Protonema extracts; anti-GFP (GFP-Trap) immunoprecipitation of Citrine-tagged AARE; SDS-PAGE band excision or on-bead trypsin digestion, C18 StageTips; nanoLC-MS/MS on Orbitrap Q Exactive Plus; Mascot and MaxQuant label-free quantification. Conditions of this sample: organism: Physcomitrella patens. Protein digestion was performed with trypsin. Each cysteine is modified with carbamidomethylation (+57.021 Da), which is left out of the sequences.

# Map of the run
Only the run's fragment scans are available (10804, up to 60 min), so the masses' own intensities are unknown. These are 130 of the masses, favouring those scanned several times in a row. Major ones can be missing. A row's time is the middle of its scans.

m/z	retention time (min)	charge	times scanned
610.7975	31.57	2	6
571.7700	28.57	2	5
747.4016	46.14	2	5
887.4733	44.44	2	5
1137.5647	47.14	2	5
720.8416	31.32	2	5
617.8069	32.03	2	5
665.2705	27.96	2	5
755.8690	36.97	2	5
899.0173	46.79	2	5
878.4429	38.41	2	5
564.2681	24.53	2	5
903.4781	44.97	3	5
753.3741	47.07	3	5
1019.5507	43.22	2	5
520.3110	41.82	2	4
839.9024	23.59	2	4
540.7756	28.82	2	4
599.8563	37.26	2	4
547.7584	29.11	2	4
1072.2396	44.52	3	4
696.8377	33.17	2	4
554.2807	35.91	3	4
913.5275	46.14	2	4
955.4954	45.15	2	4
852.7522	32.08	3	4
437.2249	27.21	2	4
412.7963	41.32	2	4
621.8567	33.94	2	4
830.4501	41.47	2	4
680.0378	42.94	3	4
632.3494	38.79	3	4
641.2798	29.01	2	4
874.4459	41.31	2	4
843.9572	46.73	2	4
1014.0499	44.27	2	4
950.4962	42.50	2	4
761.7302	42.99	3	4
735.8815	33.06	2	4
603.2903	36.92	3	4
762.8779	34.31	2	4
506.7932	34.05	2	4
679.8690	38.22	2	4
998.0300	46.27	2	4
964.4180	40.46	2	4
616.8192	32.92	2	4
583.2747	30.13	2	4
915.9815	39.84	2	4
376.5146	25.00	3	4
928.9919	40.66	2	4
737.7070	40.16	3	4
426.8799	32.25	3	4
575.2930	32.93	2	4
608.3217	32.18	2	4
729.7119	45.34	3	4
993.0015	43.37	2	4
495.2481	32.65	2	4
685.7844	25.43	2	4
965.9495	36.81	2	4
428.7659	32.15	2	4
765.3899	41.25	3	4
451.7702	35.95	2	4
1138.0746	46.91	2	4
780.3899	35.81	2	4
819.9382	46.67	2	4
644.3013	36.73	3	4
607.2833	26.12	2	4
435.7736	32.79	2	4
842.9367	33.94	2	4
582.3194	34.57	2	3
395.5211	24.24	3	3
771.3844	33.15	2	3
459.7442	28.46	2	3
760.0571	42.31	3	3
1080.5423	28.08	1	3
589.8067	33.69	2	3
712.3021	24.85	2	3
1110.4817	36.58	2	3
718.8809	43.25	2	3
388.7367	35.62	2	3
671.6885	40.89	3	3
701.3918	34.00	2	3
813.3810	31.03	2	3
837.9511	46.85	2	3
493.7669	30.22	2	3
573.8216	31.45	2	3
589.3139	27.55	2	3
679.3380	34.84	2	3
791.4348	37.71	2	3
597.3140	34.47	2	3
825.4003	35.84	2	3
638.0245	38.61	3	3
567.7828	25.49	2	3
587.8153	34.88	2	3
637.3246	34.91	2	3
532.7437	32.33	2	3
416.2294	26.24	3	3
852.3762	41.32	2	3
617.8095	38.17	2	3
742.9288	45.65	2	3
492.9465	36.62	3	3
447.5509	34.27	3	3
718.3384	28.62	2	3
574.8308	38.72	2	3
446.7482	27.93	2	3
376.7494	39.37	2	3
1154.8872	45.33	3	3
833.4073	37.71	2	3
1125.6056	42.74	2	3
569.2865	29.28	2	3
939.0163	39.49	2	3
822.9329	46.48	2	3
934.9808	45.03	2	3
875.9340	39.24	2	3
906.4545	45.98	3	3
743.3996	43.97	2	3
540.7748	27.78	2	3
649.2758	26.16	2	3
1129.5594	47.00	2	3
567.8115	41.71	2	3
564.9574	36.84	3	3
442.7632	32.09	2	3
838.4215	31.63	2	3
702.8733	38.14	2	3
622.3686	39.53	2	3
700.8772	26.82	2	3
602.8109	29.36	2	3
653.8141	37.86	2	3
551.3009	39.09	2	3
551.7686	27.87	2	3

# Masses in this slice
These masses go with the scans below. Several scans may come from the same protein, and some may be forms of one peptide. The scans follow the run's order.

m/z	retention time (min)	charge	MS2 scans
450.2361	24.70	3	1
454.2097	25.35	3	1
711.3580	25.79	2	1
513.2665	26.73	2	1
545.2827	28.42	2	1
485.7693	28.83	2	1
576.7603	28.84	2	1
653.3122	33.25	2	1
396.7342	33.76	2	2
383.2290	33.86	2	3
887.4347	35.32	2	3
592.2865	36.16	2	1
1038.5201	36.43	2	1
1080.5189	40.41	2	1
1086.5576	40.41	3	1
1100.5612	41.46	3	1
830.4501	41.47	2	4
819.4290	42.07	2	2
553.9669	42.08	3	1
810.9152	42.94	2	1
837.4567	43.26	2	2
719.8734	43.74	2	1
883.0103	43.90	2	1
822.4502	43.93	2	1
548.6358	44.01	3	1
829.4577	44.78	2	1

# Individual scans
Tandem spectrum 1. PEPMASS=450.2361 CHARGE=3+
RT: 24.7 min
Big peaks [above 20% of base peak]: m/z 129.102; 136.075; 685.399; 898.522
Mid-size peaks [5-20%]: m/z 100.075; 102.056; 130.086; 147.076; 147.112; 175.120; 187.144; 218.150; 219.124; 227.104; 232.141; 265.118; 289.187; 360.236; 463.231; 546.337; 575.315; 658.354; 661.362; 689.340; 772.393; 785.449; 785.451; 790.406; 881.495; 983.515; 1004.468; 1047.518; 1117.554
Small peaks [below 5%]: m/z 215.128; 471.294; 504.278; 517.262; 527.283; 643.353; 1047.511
Potential peptides:
1. ATKPEVM[+15.9949]ATNAAK via the M+1 peak (probable, 90%)
Fragment ions:
* 102.056 = E immonium
* 129.102 = y1-H2O
* 130.086 = y1-NH3
* 147.112 = y1
* 218.150 = y2
* 289.187 = y3
* 504.278 = y5
* 527.283 = b5
* 575.315 = y6
* 658.354 = y7-CH4SO
* 983.515 = y10-CH4SO
* 1047.511 = y10

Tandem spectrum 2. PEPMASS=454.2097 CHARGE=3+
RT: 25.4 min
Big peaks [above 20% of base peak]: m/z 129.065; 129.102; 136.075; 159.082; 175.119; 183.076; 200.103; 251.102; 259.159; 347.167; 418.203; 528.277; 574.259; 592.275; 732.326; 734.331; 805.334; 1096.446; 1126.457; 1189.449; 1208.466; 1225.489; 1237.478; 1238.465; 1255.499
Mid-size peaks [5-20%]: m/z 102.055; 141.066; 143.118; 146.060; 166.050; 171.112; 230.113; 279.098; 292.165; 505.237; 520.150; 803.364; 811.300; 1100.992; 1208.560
Potential peptides:
1. AQDYYKPGSM[+15.9949]GK (uncertain, 60%)
2. other (uncertain, 40%)
Fragment ions:
* 129.102 = y1-H2O
* 136.075 = Y immonium
* 183.076 = b2-NH3
* 200.103 = b2
* 528.277 = y6-CH4SO
* 574.259 = y6-H2O
* 592.275 = y6

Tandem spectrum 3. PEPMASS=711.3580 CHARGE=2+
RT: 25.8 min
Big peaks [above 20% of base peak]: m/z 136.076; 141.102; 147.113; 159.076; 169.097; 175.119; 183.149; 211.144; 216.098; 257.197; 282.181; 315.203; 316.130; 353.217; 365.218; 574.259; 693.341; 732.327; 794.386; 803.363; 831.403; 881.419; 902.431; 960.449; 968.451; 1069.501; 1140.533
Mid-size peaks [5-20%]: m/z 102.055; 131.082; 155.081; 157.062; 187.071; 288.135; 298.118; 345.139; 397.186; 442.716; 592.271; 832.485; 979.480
Potential peptides:
1. APLATSSTPSSSTSK (secure, 99%)
Fragment ions:
* 141.102 = a2
* 147.113 = y1
* 169.097 = b2
* 183.149 = internal PL-CO
* 211.144 = internal PL
* 282.181 = b3
* 353.217 = b4
* 693.341 = y7
* 794.386 = y8
* 881.419 = y9
* 968.451 = y10
* 1069.501 = y11
* 1140.533 = y12

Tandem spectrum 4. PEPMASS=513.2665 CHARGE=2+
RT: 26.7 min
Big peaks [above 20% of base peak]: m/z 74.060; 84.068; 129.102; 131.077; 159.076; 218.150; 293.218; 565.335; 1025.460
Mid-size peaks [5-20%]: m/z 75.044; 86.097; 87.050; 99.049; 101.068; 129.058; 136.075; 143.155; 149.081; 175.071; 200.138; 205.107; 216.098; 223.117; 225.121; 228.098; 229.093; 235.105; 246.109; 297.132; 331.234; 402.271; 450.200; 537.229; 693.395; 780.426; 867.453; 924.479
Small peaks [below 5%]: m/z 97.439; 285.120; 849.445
Potential peptides:
1. TGSSQYAIAK (secure, 99%)
Fragment ions:
* 74.060 = a1
* 86.097 = L/I immonium
* 129.102 = y1-H2O
* 136.075 = Y immonium
* 159.076 = b2
* 175.071 = internal SS
* 200.138 = y2-H2O
* 216.098 = internal SQ
* 218.150 = y2
* 228.098 = b3-H2O
* 246.109 = b3
* 331.234 = y3
* 402.271 = y4
* 450.200 = internal SQYA
* 565.335 = y5
* 693.395 = y6
* 780.426 = y7
* 849.445 = y8-H2O
* 867.453 = y8
* 924.479 = y9

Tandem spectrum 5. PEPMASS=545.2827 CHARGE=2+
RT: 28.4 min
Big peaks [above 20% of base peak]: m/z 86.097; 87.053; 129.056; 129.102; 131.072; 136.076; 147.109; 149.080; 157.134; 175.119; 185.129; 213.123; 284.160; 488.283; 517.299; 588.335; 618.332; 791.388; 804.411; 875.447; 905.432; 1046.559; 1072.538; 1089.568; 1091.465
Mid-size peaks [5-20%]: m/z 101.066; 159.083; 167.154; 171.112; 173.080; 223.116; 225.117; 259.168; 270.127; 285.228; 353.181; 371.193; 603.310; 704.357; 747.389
Potential peptides:
1. ALNSTDEALR (secure, 99%)
Fragment ions:
* 86.097 = L/I immonium
* 157.134 = a2
* 175.119 = y1
* 185.129 = b2
* 488.283 = y4
* 603.310 = y5
* 704.357 = y6
* 791.388 = y7
* 905.432 = y8

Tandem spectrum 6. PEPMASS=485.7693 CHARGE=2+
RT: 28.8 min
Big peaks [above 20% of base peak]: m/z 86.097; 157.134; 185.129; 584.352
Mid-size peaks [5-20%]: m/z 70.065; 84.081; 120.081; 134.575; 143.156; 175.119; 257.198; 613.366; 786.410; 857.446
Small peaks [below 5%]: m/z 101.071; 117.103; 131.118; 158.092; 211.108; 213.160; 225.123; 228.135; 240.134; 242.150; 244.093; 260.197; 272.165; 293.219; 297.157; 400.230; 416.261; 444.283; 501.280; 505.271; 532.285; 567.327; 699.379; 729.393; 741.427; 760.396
Potential peptides:
1. IQDLTGAPR (favoured, 80%)
2. LAESQVAPR (outside chance, 20%)
More than one sequence is compatible with the scan.
Fragment ions under the best match:
* 70.065 = P immonium
* 86.097 = L/I immonium
* 101.071 = Q immonium
* 158.092 = y1-NH3
* 175.119 = y1
* 225.123 = b2-NH3
* 242.150 = b2
* 400.230 = y4
* 501.280 = y5
* 699.379 = b7
* 729.393 = y7
* 857.446 = y8

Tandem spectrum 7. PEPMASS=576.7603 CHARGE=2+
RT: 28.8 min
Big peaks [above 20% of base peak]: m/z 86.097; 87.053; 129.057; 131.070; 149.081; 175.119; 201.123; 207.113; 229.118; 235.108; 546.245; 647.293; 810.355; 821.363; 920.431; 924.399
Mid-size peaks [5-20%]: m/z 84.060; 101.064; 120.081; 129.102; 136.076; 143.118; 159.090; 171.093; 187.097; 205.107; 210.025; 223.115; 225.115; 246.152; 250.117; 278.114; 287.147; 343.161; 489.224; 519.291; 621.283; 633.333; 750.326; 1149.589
Potential peptides:
1. DINYTGPGCR (secure, 99%)
Fragment ions:
* 86.097 = L/I immonium
* 136.076 = Y immonium
* 175.119 = y1
* 201.123 = a2
* 229.118 = b2
* 250.117 = internal NY-CO
* 278.114 = internal NY
* 343.161 = b3
* 489.224 = y4
* 546.245 = y5
* 647.293 = y6
* 810.355 = y7
* 924.399 = y8

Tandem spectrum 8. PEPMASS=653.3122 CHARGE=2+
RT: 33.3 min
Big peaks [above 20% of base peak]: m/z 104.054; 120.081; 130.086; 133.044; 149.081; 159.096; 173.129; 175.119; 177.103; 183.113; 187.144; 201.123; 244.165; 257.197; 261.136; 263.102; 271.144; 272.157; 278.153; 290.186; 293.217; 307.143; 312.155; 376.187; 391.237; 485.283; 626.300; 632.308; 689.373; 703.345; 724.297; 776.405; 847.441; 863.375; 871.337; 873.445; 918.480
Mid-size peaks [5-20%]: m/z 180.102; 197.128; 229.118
Potential peptides:
1. EVTLCAPVECK (secure, 99%)
Fragment ions:
* 130.086 = y1-NH3
* 133.044 = C(cam) immonium
* 201.123 = a2
* 229.118 = b2
* 307.143 = y2
* 312.155 = b3-H2O
* 632.308 = y5
* 703.345 = y6
* 863.375 = y7

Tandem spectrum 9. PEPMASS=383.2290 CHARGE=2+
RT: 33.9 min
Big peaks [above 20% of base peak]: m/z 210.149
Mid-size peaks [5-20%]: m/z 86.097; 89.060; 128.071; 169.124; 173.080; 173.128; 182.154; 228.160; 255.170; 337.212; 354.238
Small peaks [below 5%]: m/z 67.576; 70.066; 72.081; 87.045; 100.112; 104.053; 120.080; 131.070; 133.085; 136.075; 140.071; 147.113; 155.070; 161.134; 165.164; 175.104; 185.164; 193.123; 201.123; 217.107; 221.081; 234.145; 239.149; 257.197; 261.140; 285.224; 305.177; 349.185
Potential peptides:
1. SLIFASK (probable, 90%)
Fragment ions:
* 86.097 = L/I immonium
* 120.080 = F immonium
* 147.113 = y1
* 173.128 = a2
* 201.123 = b2
* 234.145 = y2
* 305.177 = y3

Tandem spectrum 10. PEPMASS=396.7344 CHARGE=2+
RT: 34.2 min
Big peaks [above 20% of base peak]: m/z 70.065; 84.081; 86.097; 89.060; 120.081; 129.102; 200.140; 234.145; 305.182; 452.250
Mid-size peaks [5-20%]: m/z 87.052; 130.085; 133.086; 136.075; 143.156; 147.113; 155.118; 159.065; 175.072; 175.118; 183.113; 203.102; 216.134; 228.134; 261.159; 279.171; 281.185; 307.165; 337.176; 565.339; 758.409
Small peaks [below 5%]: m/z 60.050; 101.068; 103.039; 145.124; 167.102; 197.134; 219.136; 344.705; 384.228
Potential peptides:
1. NLIFASK (secure, 99%)
Fragment ions:
* 84.081 = K-NH3 immonium
* 86.097 = L/I immonium
* 120.081 = F immonium
* 129.102 = y1-H2O
* 130.085 = y1-NH3
* 147.113 = y1
* 200.140 = a2
* 216.134 = y2-H2O
* 228.134 = b2
* 234.145 = y2
* 261.159 = internal IF
* 305.182 = y3
* 452.250 = y4
* 565.339 = y5

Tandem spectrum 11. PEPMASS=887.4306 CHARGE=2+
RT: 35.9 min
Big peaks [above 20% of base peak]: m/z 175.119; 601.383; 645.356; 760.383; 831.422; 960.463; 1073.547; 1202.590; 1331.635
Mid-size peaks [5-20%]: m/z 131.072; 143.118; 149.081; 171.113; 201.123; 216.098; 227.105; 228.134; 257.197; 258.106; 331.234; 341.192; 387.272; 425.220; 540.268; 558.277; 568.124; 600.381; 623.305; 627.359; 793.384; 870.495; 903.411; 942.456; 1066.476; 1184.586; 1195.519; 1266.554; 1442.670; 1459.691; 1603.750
Potential peptides:
1. VAGSQEEIEADEELVR (secure, 99%)
Fragment ions:
* 143.118 = a2
* 171.113 = b2
* 175.119 = y1
* 216.098 = internal SQ
* 228.134 = b3
* 258.106 = internal QE
* 387.272 = y3
* 645.356 = y5
* 760.383 = y6
* 831.422 = y7
* 942.456 = y8-H2O
* 960.463 = y8
* 1073.547 = y9
* 1184.586 = y10-H2O
* 1202.590 = y10
* 1331.635 = y11
* 1442.670 = y12-NH3
* 1459.691 = y12
* 1603.750 = y14

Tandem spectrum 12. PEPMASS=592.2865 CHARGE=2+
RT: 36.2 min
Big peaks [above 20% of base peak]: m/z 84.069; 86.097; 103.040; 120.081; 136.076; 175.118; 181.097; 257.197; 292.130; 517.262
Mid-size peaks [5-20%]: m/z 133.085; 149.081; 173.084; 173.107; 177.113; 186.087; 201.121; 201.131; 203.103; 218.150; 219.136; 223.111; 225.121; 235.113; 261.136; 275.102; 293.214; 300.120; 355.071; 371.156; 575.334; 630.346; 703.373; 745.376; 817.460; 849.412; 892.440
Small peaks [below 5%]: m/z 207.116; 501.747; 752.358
Potential peptides:
1. YQFDLPSDAK (secure, 99%)
Fragment ions:
* 86.097 = L/I immonium
* 120.081 = F immonium
* 136.076 = Y immonium
* 201.121 = y2-NH3
* 218.150 = y2
* 275.102 = b2-NH3
* 292.130 = b2
* 300.120 = internal PSD
* 371.156 = internal PSDA
* 501.747 = y9-H2O 2+
* 517.262 = y5
* 630.346 = y6
* 745.376 = y7
* 892.440 = y8

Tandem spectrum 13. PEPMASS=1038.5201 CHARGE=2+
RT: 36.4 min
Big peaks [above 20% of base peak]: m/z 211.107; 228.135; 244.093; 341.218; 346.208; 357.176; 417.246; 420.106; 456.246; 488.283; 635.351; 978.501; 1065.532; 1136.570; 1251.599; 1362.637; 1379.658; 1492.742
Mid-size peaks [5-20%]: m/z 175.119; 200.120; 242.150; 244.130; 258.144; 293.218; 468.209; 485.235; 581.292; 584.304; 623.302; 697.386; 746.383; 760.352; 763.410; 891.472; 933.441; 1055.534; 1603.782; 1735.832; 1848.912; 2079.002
Potential peptides:
1. VQIDQLQDASSQQFAAAQK (secure, 99%)
Fragment ions:
* 211.107 = b2-NH3
* 228.135 = b2
* 242.150 = internal QI
* 244.093 = internal DQ
* 258.144 = y2-NH3
* 341.218 = b3
* 346.208 = y3
* 357.176 = internal QID
* 417.246 = y4
* 456.246 = b4
* 485.235 = internal QIDQ
* 488.283 = y5
* 584.304 = b5
* 635.351 = y6
* 697.386 = b6
* 746.383 = y7-NH3
* 763.410 = y7
* 891.472 = y8
* 978.501 = y9
* 1065.532 = y10
* 1136.570 = y11
* 1251.599 = y12
* 1362.637 = y13-NH3
* 1379.658 = y13
* 1492.742 = y14
* 1603.782 = y15-NH3
* 1735.832 = y16
* 1848.912 = y17

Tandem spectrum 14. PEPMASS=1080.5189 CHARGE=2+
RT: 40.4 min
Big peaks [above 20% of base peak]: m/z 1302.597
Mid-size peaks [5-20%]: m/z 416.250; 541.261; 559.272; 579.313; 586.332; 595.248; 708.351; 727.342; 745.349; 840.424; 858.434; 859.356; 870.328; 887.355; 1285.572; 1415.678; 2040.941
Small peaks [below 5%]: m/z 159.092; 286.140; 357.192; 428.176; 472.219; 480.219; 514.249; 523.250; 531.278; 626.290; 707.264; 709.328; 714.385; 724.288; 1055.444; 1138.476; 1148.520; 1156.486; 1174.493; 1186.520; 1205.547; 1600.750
Potential peptides:
1. TATDGLWIPGPNNDEYPATK (probable, 90%)
Fragment ions:
* 159.092 = W immonium
* 286.140 = internal DGL
* 357.192 = internal GLW
* 416.250 = y4
* 428.176 = b5-H2O
* 472.219 = internal DGLW
* 480.219 = internal PGPNN
* 531.278 = a6
* 541.261 = b6-H2O
* 559.272 = b6
* 579.313 = y5
* 595.248 = internal PGPNND
* 708.351 = y6
* 727.342 = b7-H2O
* 745.349 = b7
* 840.424 = b8-H2O
* 858.434 = b8
* 1148.520 = y10
* 1205.547 = y11
* 1285.572 = y12-NH3
* 1302.597 = y12
* 1415.678 = y13

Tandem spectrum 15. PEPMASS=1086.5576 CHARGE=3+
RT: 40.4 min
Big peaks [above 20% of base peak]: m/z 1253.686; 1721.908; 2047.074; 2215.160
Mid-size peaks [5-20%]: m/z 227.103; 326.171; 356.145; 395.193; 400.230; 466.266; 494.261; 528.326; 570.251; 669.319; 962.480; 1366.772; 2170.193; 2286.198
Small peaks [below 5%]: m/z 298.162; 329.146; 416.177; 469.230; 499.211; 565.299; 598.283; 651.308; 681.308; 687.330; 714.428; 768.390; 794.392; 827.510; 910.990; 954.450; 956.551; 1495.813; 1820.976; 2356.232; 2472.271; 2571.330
Potential peptides:
1. AAADSATVVDAAPAPEVPEEIPAEEISVKPQR (secure, 99%)
Fragment ions:
* 227.103 = internal PE
* 326.171 = internal PEV
* 329.146 = b4
* 356.145 = internal PEE
* 395.193 = internal PAPE
* 400.230 = y3
* 416.177 = b5
* 469.230 = internal PEEI
* 494.261 = internal PAPEV
* 528.326 = y4
* 570.251 = b7-H2O
* 669.319 = b8-H2O
* 681.308 = internal PEVPEE
* 687.330 = b8
* 714.428 = y6
* 768.390 = b9-H2O
* 827.510 = y7
* 910.990 = y16 2+
* 954.450 = b11-H2O
* 956.551 = y8
* 1253.686 = y11
* 1366.772 = y12
* 1495.813 = y13
* 1721.908 = y15
* 1820.976 = y16
* 2047.074 = y18
* 2215.160 = y20
* 2286.198 = y21
* 2472.271 = y23
* 2571.330 = y24

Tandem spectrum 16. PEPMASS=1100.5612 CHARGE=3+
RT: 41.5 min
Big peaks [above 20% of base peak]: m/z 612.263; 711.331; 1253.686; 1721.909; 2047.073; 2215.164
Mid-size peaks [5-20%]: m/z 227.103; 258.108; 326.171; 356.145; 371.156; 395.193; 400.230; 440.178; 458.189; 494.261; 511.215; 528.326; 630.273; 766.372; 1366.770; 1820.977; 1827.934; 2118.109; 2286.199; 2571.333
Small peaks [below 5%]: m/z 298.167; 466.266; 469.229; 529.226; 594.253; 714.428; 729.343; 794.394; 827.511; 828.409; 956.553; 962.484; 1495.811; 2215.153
Compared with scan 15, this peptide measures about 42.01 Da heavier. Recurring here: that scan's y12, y13, y15, y16, y18, y20, y21 and y24. Moved by the same mass: scan 15's b4 to 371.156, b5 to 458.189, b8 to 729.343.
Potential peptides:
1. [+42.0106]-AAADSATVVDAAPAPEVPEEIPAEEISVKPQR (secure, 99%)
Fragment ions:
* 227.103 = internal PE
* 258.108 = internal AAD
* 326.171 = internal PEV
* 356.145 = internal PEE
* 371.156 = b4
* 395.193 = internal PAPE
* 400.230 = y3
* 440.178 = b5-H2O
* 458.189 = b5
* 469.229 = internal PEEI
* 494.261 = internal PAPEV
* 511.215 = b6-H2O
* 528.326 = y4
* 529.226 = b6
* 612.263 = b7-H2O
* 630.273 = b7
* 711.331 = b8-H2O
* 714.428 = y6
* 729.343 = b8
* 827.511 = y7
* 828.409 = b9
* 956.553 = y8
* 1253.686 = y11
* 1366.770 = y12
* 1495.811 = y13
* 1721.909 = y15
* 1820.977 = y16
* 2047.073 = y18
* 2118.109 = y19
* 2215.164 = y20
* 2286.199 = y21
* 2571.333 = y24

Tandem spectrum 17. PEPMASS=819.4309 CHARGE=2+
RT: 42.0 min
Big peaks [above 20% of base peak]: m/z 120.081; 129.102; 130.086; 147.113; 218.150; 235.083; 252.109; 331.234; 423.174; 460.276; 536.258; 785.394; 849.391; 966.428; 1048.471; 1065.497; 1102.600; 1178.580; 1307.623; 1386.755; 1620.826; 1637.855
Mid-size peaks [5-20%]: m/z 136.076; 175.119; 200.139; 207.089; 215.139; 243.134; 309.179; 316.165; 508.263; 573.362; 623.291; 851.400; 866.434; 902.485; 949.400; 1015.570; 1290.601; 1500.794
Potential peptides:
1. HNGNISLDDVIEIAK (secure, 99%)
Fragment ions:
* 129.102 = y1-H2O
* 130.086 = y1-NH3
* 147.113 = y1
* 200.139 = y2-H2O
* 215.139 = internal IE-CO
* 218.150 = y2
* 235.083 = b2-NH3
* 243.134 = internal IE
* 252.109 = b2
* 331.234 = y3
* 423.174 = b4
* 460.276 = y4
* 508.263 = a5
* 536.258 = b5
* 573.362 = y5
* 623.291 = b6
* 851.400 = b8
* 902.485 = y8
* 949.400 = b9-NH3
* 966.428 = b9
* 1015.570 = y9
* 1048.471 = b10-NH3
* 1065.497 = b10
* 1102.600 = y10
* 1178.580 = b11
* 1290.601 = b12-NH3
* 1307.623 = b12
* 1386.755 = y13
* 1500.794 = y14
* 1637.855 = precursor

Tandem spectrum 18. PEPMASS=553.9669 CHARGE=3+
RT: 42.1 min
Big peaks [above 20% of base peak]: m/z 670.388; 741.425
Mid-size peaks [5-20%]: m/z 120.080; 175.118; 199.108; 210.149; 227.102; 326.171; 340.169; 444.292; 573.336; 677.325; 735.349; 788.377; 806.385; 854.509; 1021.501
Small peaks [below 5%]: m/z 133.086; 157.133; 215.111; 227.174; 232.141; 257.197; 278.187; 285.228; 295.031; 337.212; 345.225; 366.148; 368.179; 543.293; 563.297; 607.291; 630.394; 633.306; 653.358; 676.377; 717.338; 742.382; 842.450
Potential peptides:
1. FAM[+15.9949]LGAAGAIAPEVLGR (secure, 99%)
Fragment ions:
* 120.080 = F immonium
* 175.118 = y1
* 199.108 = internal PE-CO
* 215.111 = y2-NH3
* 227.102 = internal PE
* 232.141 = y2
* 326.171 = internal PEV
* 345.225 = y3
* 366.148 = b3
* 444.292 = y4
* 543.293 = b6-CH4SO
* 573.336 = y5
* 607.291 = b6
* 653.358 = y6-NH3
* 670.388 = y6
* 717.338 = b8-H2O
* 735.349 = b8
* 741.425 = y7
* 788.377 = b9-H2O
* 806.385 = b9
* 854.509 = y8

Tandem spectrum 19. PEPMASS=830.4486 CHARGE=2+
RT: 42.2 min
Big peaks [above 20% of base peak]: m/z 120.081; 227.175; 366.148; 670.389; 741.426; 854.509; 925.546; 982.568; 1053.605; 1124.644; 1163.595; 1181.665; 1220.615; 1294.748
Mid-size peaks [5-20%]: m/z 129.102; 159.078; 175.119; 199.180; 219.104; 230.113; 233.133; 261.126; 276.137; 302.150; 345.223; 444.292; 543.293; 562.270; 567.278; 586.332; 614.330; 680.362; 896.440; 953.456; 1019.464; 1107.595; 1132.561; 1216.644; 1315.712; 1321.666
Same neutral mass as scan 18, in a different charge state and at about the same time. Recurring here: that scan's b3, y1, y3, y4, y6, y7 and y8.
Potential peptides:
1. FAM[+15.9949]LGAAGAIAPEVLGR (secure, 99%)
Fragment ions:
* 120.081 = F immonium
* 175.119 = y1
* 233.133 = internal M[+15.9949]L-CO
* 261.126 = internal M[+15.9949]L
* 302.150 = b3-CH4SO
* 345.223 = y3
* 366.148 = b3
* 444.292 = y4
* 543.293 = b6-CH4SO
* 614.330 = b7-CH4SO
* 670.389 = y6
* 741.426 = y7
* 854.509 = y8
* 925.546 = y9
* 982.568 = y10
* 1053.605 = y11
* 1124.644 = y12
* 1181.665 = y13
* 1294.748 = y14

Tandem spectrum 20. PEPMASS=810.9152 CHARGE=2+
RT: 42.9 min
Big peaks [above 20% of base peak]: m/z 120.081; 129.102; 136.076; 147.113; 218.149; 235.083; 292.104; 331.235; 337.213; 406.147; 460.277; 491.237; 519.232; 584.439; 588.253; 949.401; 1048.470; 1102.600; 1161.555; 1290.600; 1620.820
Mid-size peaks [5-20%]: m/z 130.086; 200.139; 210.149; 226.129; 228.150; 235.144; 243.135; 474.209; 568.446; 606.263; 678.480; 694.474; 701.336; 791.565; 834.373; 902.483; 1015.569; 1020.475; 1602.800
Against scan 17, this peptide measures about 17.03 Da lighter. Recurring here: that scan's y1, y2, y3, y4, y8, y9 and y10. Moved by the same mass: that scan's b2 to 235.083, b4 to 406.147, b5 to 519.232, b6 to 606.263, b8 to 834.373.
Potential peptides:
1. HN[-17.0265]GNISLDDVIEIAK (favoured, 70%)
2. other (outside chance, 30%)
Fragment ions:
* 129.102 = y1-H2O
* 130.086 = y1-NH3
* 147.113 = y1
* 200.139 = y2-H2O
* 218.149 = y2
* 235.083 = b2
* 243.135 = internal IE
* 292.104 = b3
* 331.235 = y3
* 406.147 = b4
* 460.277 = y4
* 491.237 = a5
* 519.232 = b5
* 588.253 = b6-H2O
* 606.263 = b6
* 701.336 = b7-H2O
* 834.373 = b8
* 902.483 = y8
* 949.401 = b9
* 1015.569 = y9
* 1020.475 = a10
* 1048.470 = b10
* 1102.600 = y10
* 1161.555 = b11
* 1290.600 = b12
* 1620.820 = precursor

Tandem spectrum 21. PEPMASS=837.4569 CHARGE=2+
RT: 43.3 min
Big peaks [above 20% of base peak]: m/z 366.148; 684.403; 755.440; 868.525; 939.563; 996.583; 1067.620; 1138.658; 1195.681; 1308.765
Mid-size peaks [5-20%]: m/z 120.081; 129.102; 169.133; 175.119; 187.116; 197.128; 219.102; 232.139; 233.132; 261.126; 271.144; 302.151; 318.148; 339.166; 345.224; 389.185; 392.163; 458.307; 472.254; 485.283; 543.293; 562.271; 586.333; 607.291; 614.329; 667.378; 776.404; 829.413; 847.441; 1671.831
Potential peptides:
1. FAM[+15.9949]LGAAGAIAPEILGR (secure, 99%)
Fragment ions:
* 120.081 = F immonium
* 175.119 = y1
* 232.139 = y2
* 233.132 = internal M[+15.9949]L-CO
* 261.126 = internal M[+15.9949]L
* 302.151 = b3-CH4SO
* 318.148 = internal M[+15.9949]LG
* 345.224 = y3
* 366.148 = b3
* 389.185 = internal AM[+15.9949]LG
* 458.307 = y4
* 472.254 = b5-CH4SO
* 543.293 = b6-CH4SO
* 607.291 = b6
* 614.329 = b7-CH4SO
* 667.378 = y6-NH3
* 684.403 = y6
* 755.440 = y7
* 868.525 = y8
* 939.563 = y9
* 996.583 = y10
* 1067.620 = y11
* 1138.658 = y12
* 1195.681 = y13
* 1308.765 = y14

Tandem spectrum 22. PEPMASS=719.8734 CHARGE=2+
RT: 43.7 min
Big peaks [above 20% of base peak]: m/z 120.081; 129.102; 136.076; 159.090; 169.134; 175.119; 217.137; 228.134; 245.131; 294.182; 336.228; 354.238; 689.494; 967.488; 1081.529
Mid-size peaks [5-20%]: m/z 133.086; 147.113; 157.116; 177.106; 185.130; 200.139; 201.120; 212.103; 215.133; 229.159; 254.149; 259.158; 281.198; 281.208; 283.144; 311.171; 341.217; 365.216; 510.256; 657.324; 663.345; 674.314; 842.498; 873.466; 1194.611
Potential peptides:
1. IMLNPNVFTDFK (secure, 99%)
Fragment ions:
* 120.081 = F immonium
* 129.102 = y1-H2O
* 147.113 = y1
* 200.139 = internal LN-CO
* 212.103 = internal NP
* 217.137 = a2
* 228.134 = internal LN
* 245.131 = b2
* 294.182 = y2
* 311.171 = internal PNV
* 510.256 = y4
* 657.324 = y5
* 674.314 = internal PNVFTD
* 967.488 = y8
* 1081.529 = y9
* 1194.611 = y10

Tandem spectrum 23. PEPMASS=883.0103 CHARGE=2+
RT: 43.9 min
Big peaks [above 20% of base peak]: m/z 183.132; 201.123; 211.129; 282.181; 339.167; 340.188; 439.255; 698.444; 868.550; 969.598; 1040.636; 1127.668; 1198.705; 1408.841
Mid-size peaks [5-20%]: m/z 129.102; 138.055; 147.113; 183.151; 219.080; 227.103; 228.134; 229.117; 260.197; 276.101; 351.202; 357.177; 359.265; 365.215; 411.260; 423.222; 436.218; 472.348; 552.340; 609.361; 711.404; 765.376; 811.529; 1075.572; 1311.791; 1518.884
Potential peptides:
1. EVQPLASATGLPELVLK (secure, 99%)
Fragment ions:
* 129.102 = y1-H2O
* 147.113 = y1
* 201.123 = a2
* 227.103 = internal PE
* 228.134 = internal VQ
* 229.117 = b2
* 260.197 = y2
* 282.181 = internal PLA
* 339.167 = b3-H2O
* 340.188 = internal LPE
* 357.177 = b3
* 359.265 = y3
* 436.218 = b4-H2O
* 439.255 = internal PELV
* 472.348 = y4
* 552.340 = internal PELVL
* 698.444 = y6
* 811.529 = y7
* 868.550 = y8
* 969.598 = y9
* 1040.636 = y10
* 1127.668 = y11
* 1198.705 = y12
* 1311.791 = y13
* 1408.841 = y14
* 1518.884 = y15-H2O

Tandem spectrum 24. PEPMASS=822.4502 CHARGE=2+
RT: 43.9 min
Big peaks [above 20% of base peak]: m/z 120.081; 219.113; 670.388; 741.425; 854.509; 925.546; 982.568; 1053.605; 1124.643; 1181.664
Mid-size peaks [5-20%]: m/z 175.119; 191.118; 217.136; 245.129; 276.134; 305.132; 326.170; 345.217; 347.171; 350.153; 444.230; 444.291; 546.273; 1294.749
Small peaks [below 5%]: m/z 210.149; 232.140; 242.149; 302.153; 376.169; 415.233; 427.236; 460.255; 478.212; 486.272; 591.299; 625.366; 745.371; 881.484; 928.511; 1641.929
Compared with scan 18, this peptide measures about 15.99 Da lighter. The peaks in common include that scan's y1, y2, y4, y6, y7 and y8. Shifted by that mass: that scan's b3 to 350.153, b6 to 591.299.
Potential peptides:
1. FAMLGAAGAIAPEVLGR (secure, 99%)
Fragment ions:
* 120.081 = F immonium
* 175.119 = y1
* 191.118 = a2
* 219.113 = b2
* 232.140 = y2
* 242.149 = internal LGA
* 302.153 = internal MLG
* 326.170 = internal PEV
* 350.153 = b3
* 444.291 = y4
* 591.299 = b6
* 670.388 = y6
* 741.425 = y7
* 854.509 = y8
* 925.546 = y9
* 982.568 = y10
* 1053.605 = y11
* 1124.643 = y12
* 1181.664 = y13
* 1294.749 = y14

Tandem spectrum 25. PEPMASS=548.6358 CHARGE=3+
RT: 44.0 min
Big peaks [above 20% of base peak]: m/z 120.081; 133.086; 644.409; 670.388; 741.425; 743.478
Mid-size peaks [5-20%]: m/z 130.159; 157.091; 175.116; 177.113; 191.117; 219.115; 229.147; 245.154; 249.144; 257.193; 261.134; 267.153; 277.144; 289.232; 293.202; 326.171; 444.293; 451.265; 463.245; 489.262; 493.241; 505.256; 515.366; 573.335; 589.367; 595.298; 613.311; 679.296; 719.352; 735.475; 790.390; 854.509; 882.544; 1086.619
The same neutral mass as scan 24, at another charge and at about the same time. Recurring here: that scan's b2, y1, y4, y6, y7 and y8.
Potential peptides:
1. FAMLGAAGAIAPEVLGR (secure, 99%)
Fragment ions:
* 120.081 = F immonium
* 175.116 = y1
* 191.117 = a2
* 219.115 = b2
* 326.171 = internal PEV
* 444.293 = y4
* 573.335 = y5
* 670.388 = y6
* 719.352 = b8
* 741.425 = y7
* 790.390 = b9
* 854.509 = y8

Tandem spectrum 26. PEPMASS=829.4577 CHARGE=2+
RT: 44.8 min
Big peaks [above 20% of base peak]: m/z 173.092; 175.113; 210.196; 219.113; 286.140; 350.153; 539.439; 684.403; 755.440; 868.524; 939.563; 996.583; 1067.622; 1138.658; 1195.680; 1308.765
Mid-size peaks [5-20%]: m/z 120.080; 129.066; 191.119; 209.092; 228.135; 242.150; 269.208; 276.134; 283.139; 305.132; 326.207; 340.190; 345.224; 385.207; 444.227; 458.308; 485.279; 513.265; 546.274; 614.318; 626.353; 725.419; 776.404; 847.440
Against scan 21, the neutral mass is about 16.00 Da lighter. Shared peaks include scan 21's y7, y8, y9, y10, y11, y12, y13 and y14. Shifted by that mass: that scan's b3 to 350.153.
Potential peptides:
1. FAMLGAAGAIAPEILGR (secure, 99%)
Fragment ions:
* 120.080 = F immonium
* 129.066 = internal GA
* 191.119 = a2
* 219.113 = b2
* 242.150 = internal LGA
* 345.224 = y3
* 350.153 = b3
* 458.308 = y4
* 684.403 = y6
* 755.440 = y7
* 868.524 = y8
* 939.563 = y9
* 996.583 = y10
* 1067.622 = y11
* 1138.658 = y12
* 1195.680 = y13
* 1308.765 = y14

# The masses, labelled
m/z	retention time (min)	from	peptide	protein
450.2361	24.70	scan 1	ATKPEVM[+15.9949]ATNAAK via the M+1 peak	H15 domain-containing protein (A0A2K1IQP4)
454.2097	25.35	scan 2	AQDYYKPGSM[+15.9949]GK (uncertain)	Chlorophyll a-b binding protein, chloroplastic (A0A2K1IB10), if the peptide is right
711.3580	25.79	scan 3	APLATSSTPSSSTSK	Clustered mitochondria protein homolog (A0A2K1J799)
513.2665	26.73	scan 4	TGSSQYAIAK	H15 domain-containing protein (A0A2K1IQP4)
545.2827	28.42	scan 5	ALNSTDEALR	Uncharacterized protein (A0A2K1IVJ2)
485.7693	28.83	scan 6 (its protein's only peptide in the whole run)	IQDLTGAPR (uncertain)	START domain-containing protein (A0A2K1L256), if the peptide is right (rests on one peptide)
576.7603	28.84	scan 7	DINYTGPGCR	Clustered mitochondria protein homolog (A0A2K1J799)
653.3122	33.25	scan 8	EVTLCAPVECK	Clustered mitochondria protein homolog (A0A2K1J799)
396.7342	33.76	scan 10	NLIFASK	a variant or close relative of Chlorophyll a-b binding protein, chloroplastic (A0A2K1IB10)
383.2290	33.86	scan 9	SLIFASK	Chlorophyll a-b binding protein, chloroplastic (A0A2K1IB10)
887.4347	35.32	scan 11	VAGSQEEIEADEELVR	Clustered mitochondria protein homolog (A0A2K1J799)
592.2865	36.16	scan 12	YQFDLPSDAK	Clustered mitochondria protein homolog (A0A2K1J799)
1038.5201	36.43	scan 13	VQIDQLQDASSQQFAAAQK	Uncharacterized protein (A0A2K1IVJ2)
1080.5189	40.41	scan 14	TATDGLWIPGPNNDEYPATK	Uridine kinase (A0A2K1JC49)
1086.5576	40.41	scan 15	AAADSATVVDAAPAPEVPEEIPAEEISVKPQR	H15 domain-containing protein (A0A2K1IQP4)
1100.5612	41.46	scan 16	[+42.0106]-AAADSATVVDAAPAPEVPEEIPAEEISVKPQR	H15 domain-containing protein (A0A2K1IQP4)
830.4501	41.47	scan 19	FAM[+15.9949]LGAAGAIAPEVLGR	Chlorophyll a-b binding protein, chloroplastic (A0A2K1IB10)
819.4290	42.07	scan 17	HNGNISLDDVIEIAK	Uncharacterized protein (A9TPE0)
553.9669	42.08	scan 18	FAM[+15.9949]LGAAGAIAPEVLGR	Chlorophyll a-b binding protein, chloroplastic (A0A2K1IB10)
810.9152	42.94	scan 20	HN[-17.0265]GNISLDDVIEIAK (uncertain)	Uncharacterized protein (A9TPE0), if the peptide is right
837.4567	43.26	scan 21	FAM[+15.9949]LGAAGAIAPEILGR	a variant or close relative of Chlorophyll a-b binding protein, chloroplastic (A0A2K1IB10)
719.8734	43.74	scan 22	IMLNPNVFTDFK	Clustered mitochondria protein homolog (A0A2K1J799)
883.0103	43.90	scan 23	EVQPLASATGLPELVLK	Clustered mitochondria protein homolog (A0A2K1J799)
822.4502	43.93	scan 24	FAMLGAAGAIAPEVLGR	Chlorophyll a-b binding protein, chloroplastic (A0A2K1IB10)
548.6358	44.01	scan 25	FAMLGAAGAIAPEVLGR	Chlorophyll a-b binding protein, chloroplastic (A0A2K1IB10)
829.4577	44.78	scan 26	FAMLGAAGAIAPEILGR	a variant or close relative of Chlorophyll a-b binding protein, chloroplastic (A0A2K1IB10)

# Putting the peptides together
- Scans 1, 4, 15 and 16: 3 peptides of H15 domain-containing protein (LOC112274026, A0A2K1IQP4, Physcomitrium patens). These scans cover residues 2-33, 93-102 and 202-214 of its 312 residues.
- Scans 3, 7, 8, 11, 12, 22 and 23: 7 peptides of Clustered mitochondria protein homolog (LOC112293433, A0A2K1J799, Physcomitrium patens). These scans cover residues 29-45, 674-684, 705-714, 758-785, 946-955 and 1349-1363 of its 1440 residues.
- Scans 5 and 13: 2 peptides of Uncharacterized protein (PHYPA_025235, A0A2K1IVJ2, Physcomitrium patens). These scans cover residues 28-37 and 41-59 of its 240 residues.
- Scans 9, 10, 18, 19, 21, 24, 25 and 26: 4 peptides of Chlorophyll a-b binding protein, chloroplastic (LOC112278439, A0A2K1IB10, Physcomitrium patens) or of its close relatives. Scan 2 may belong here too.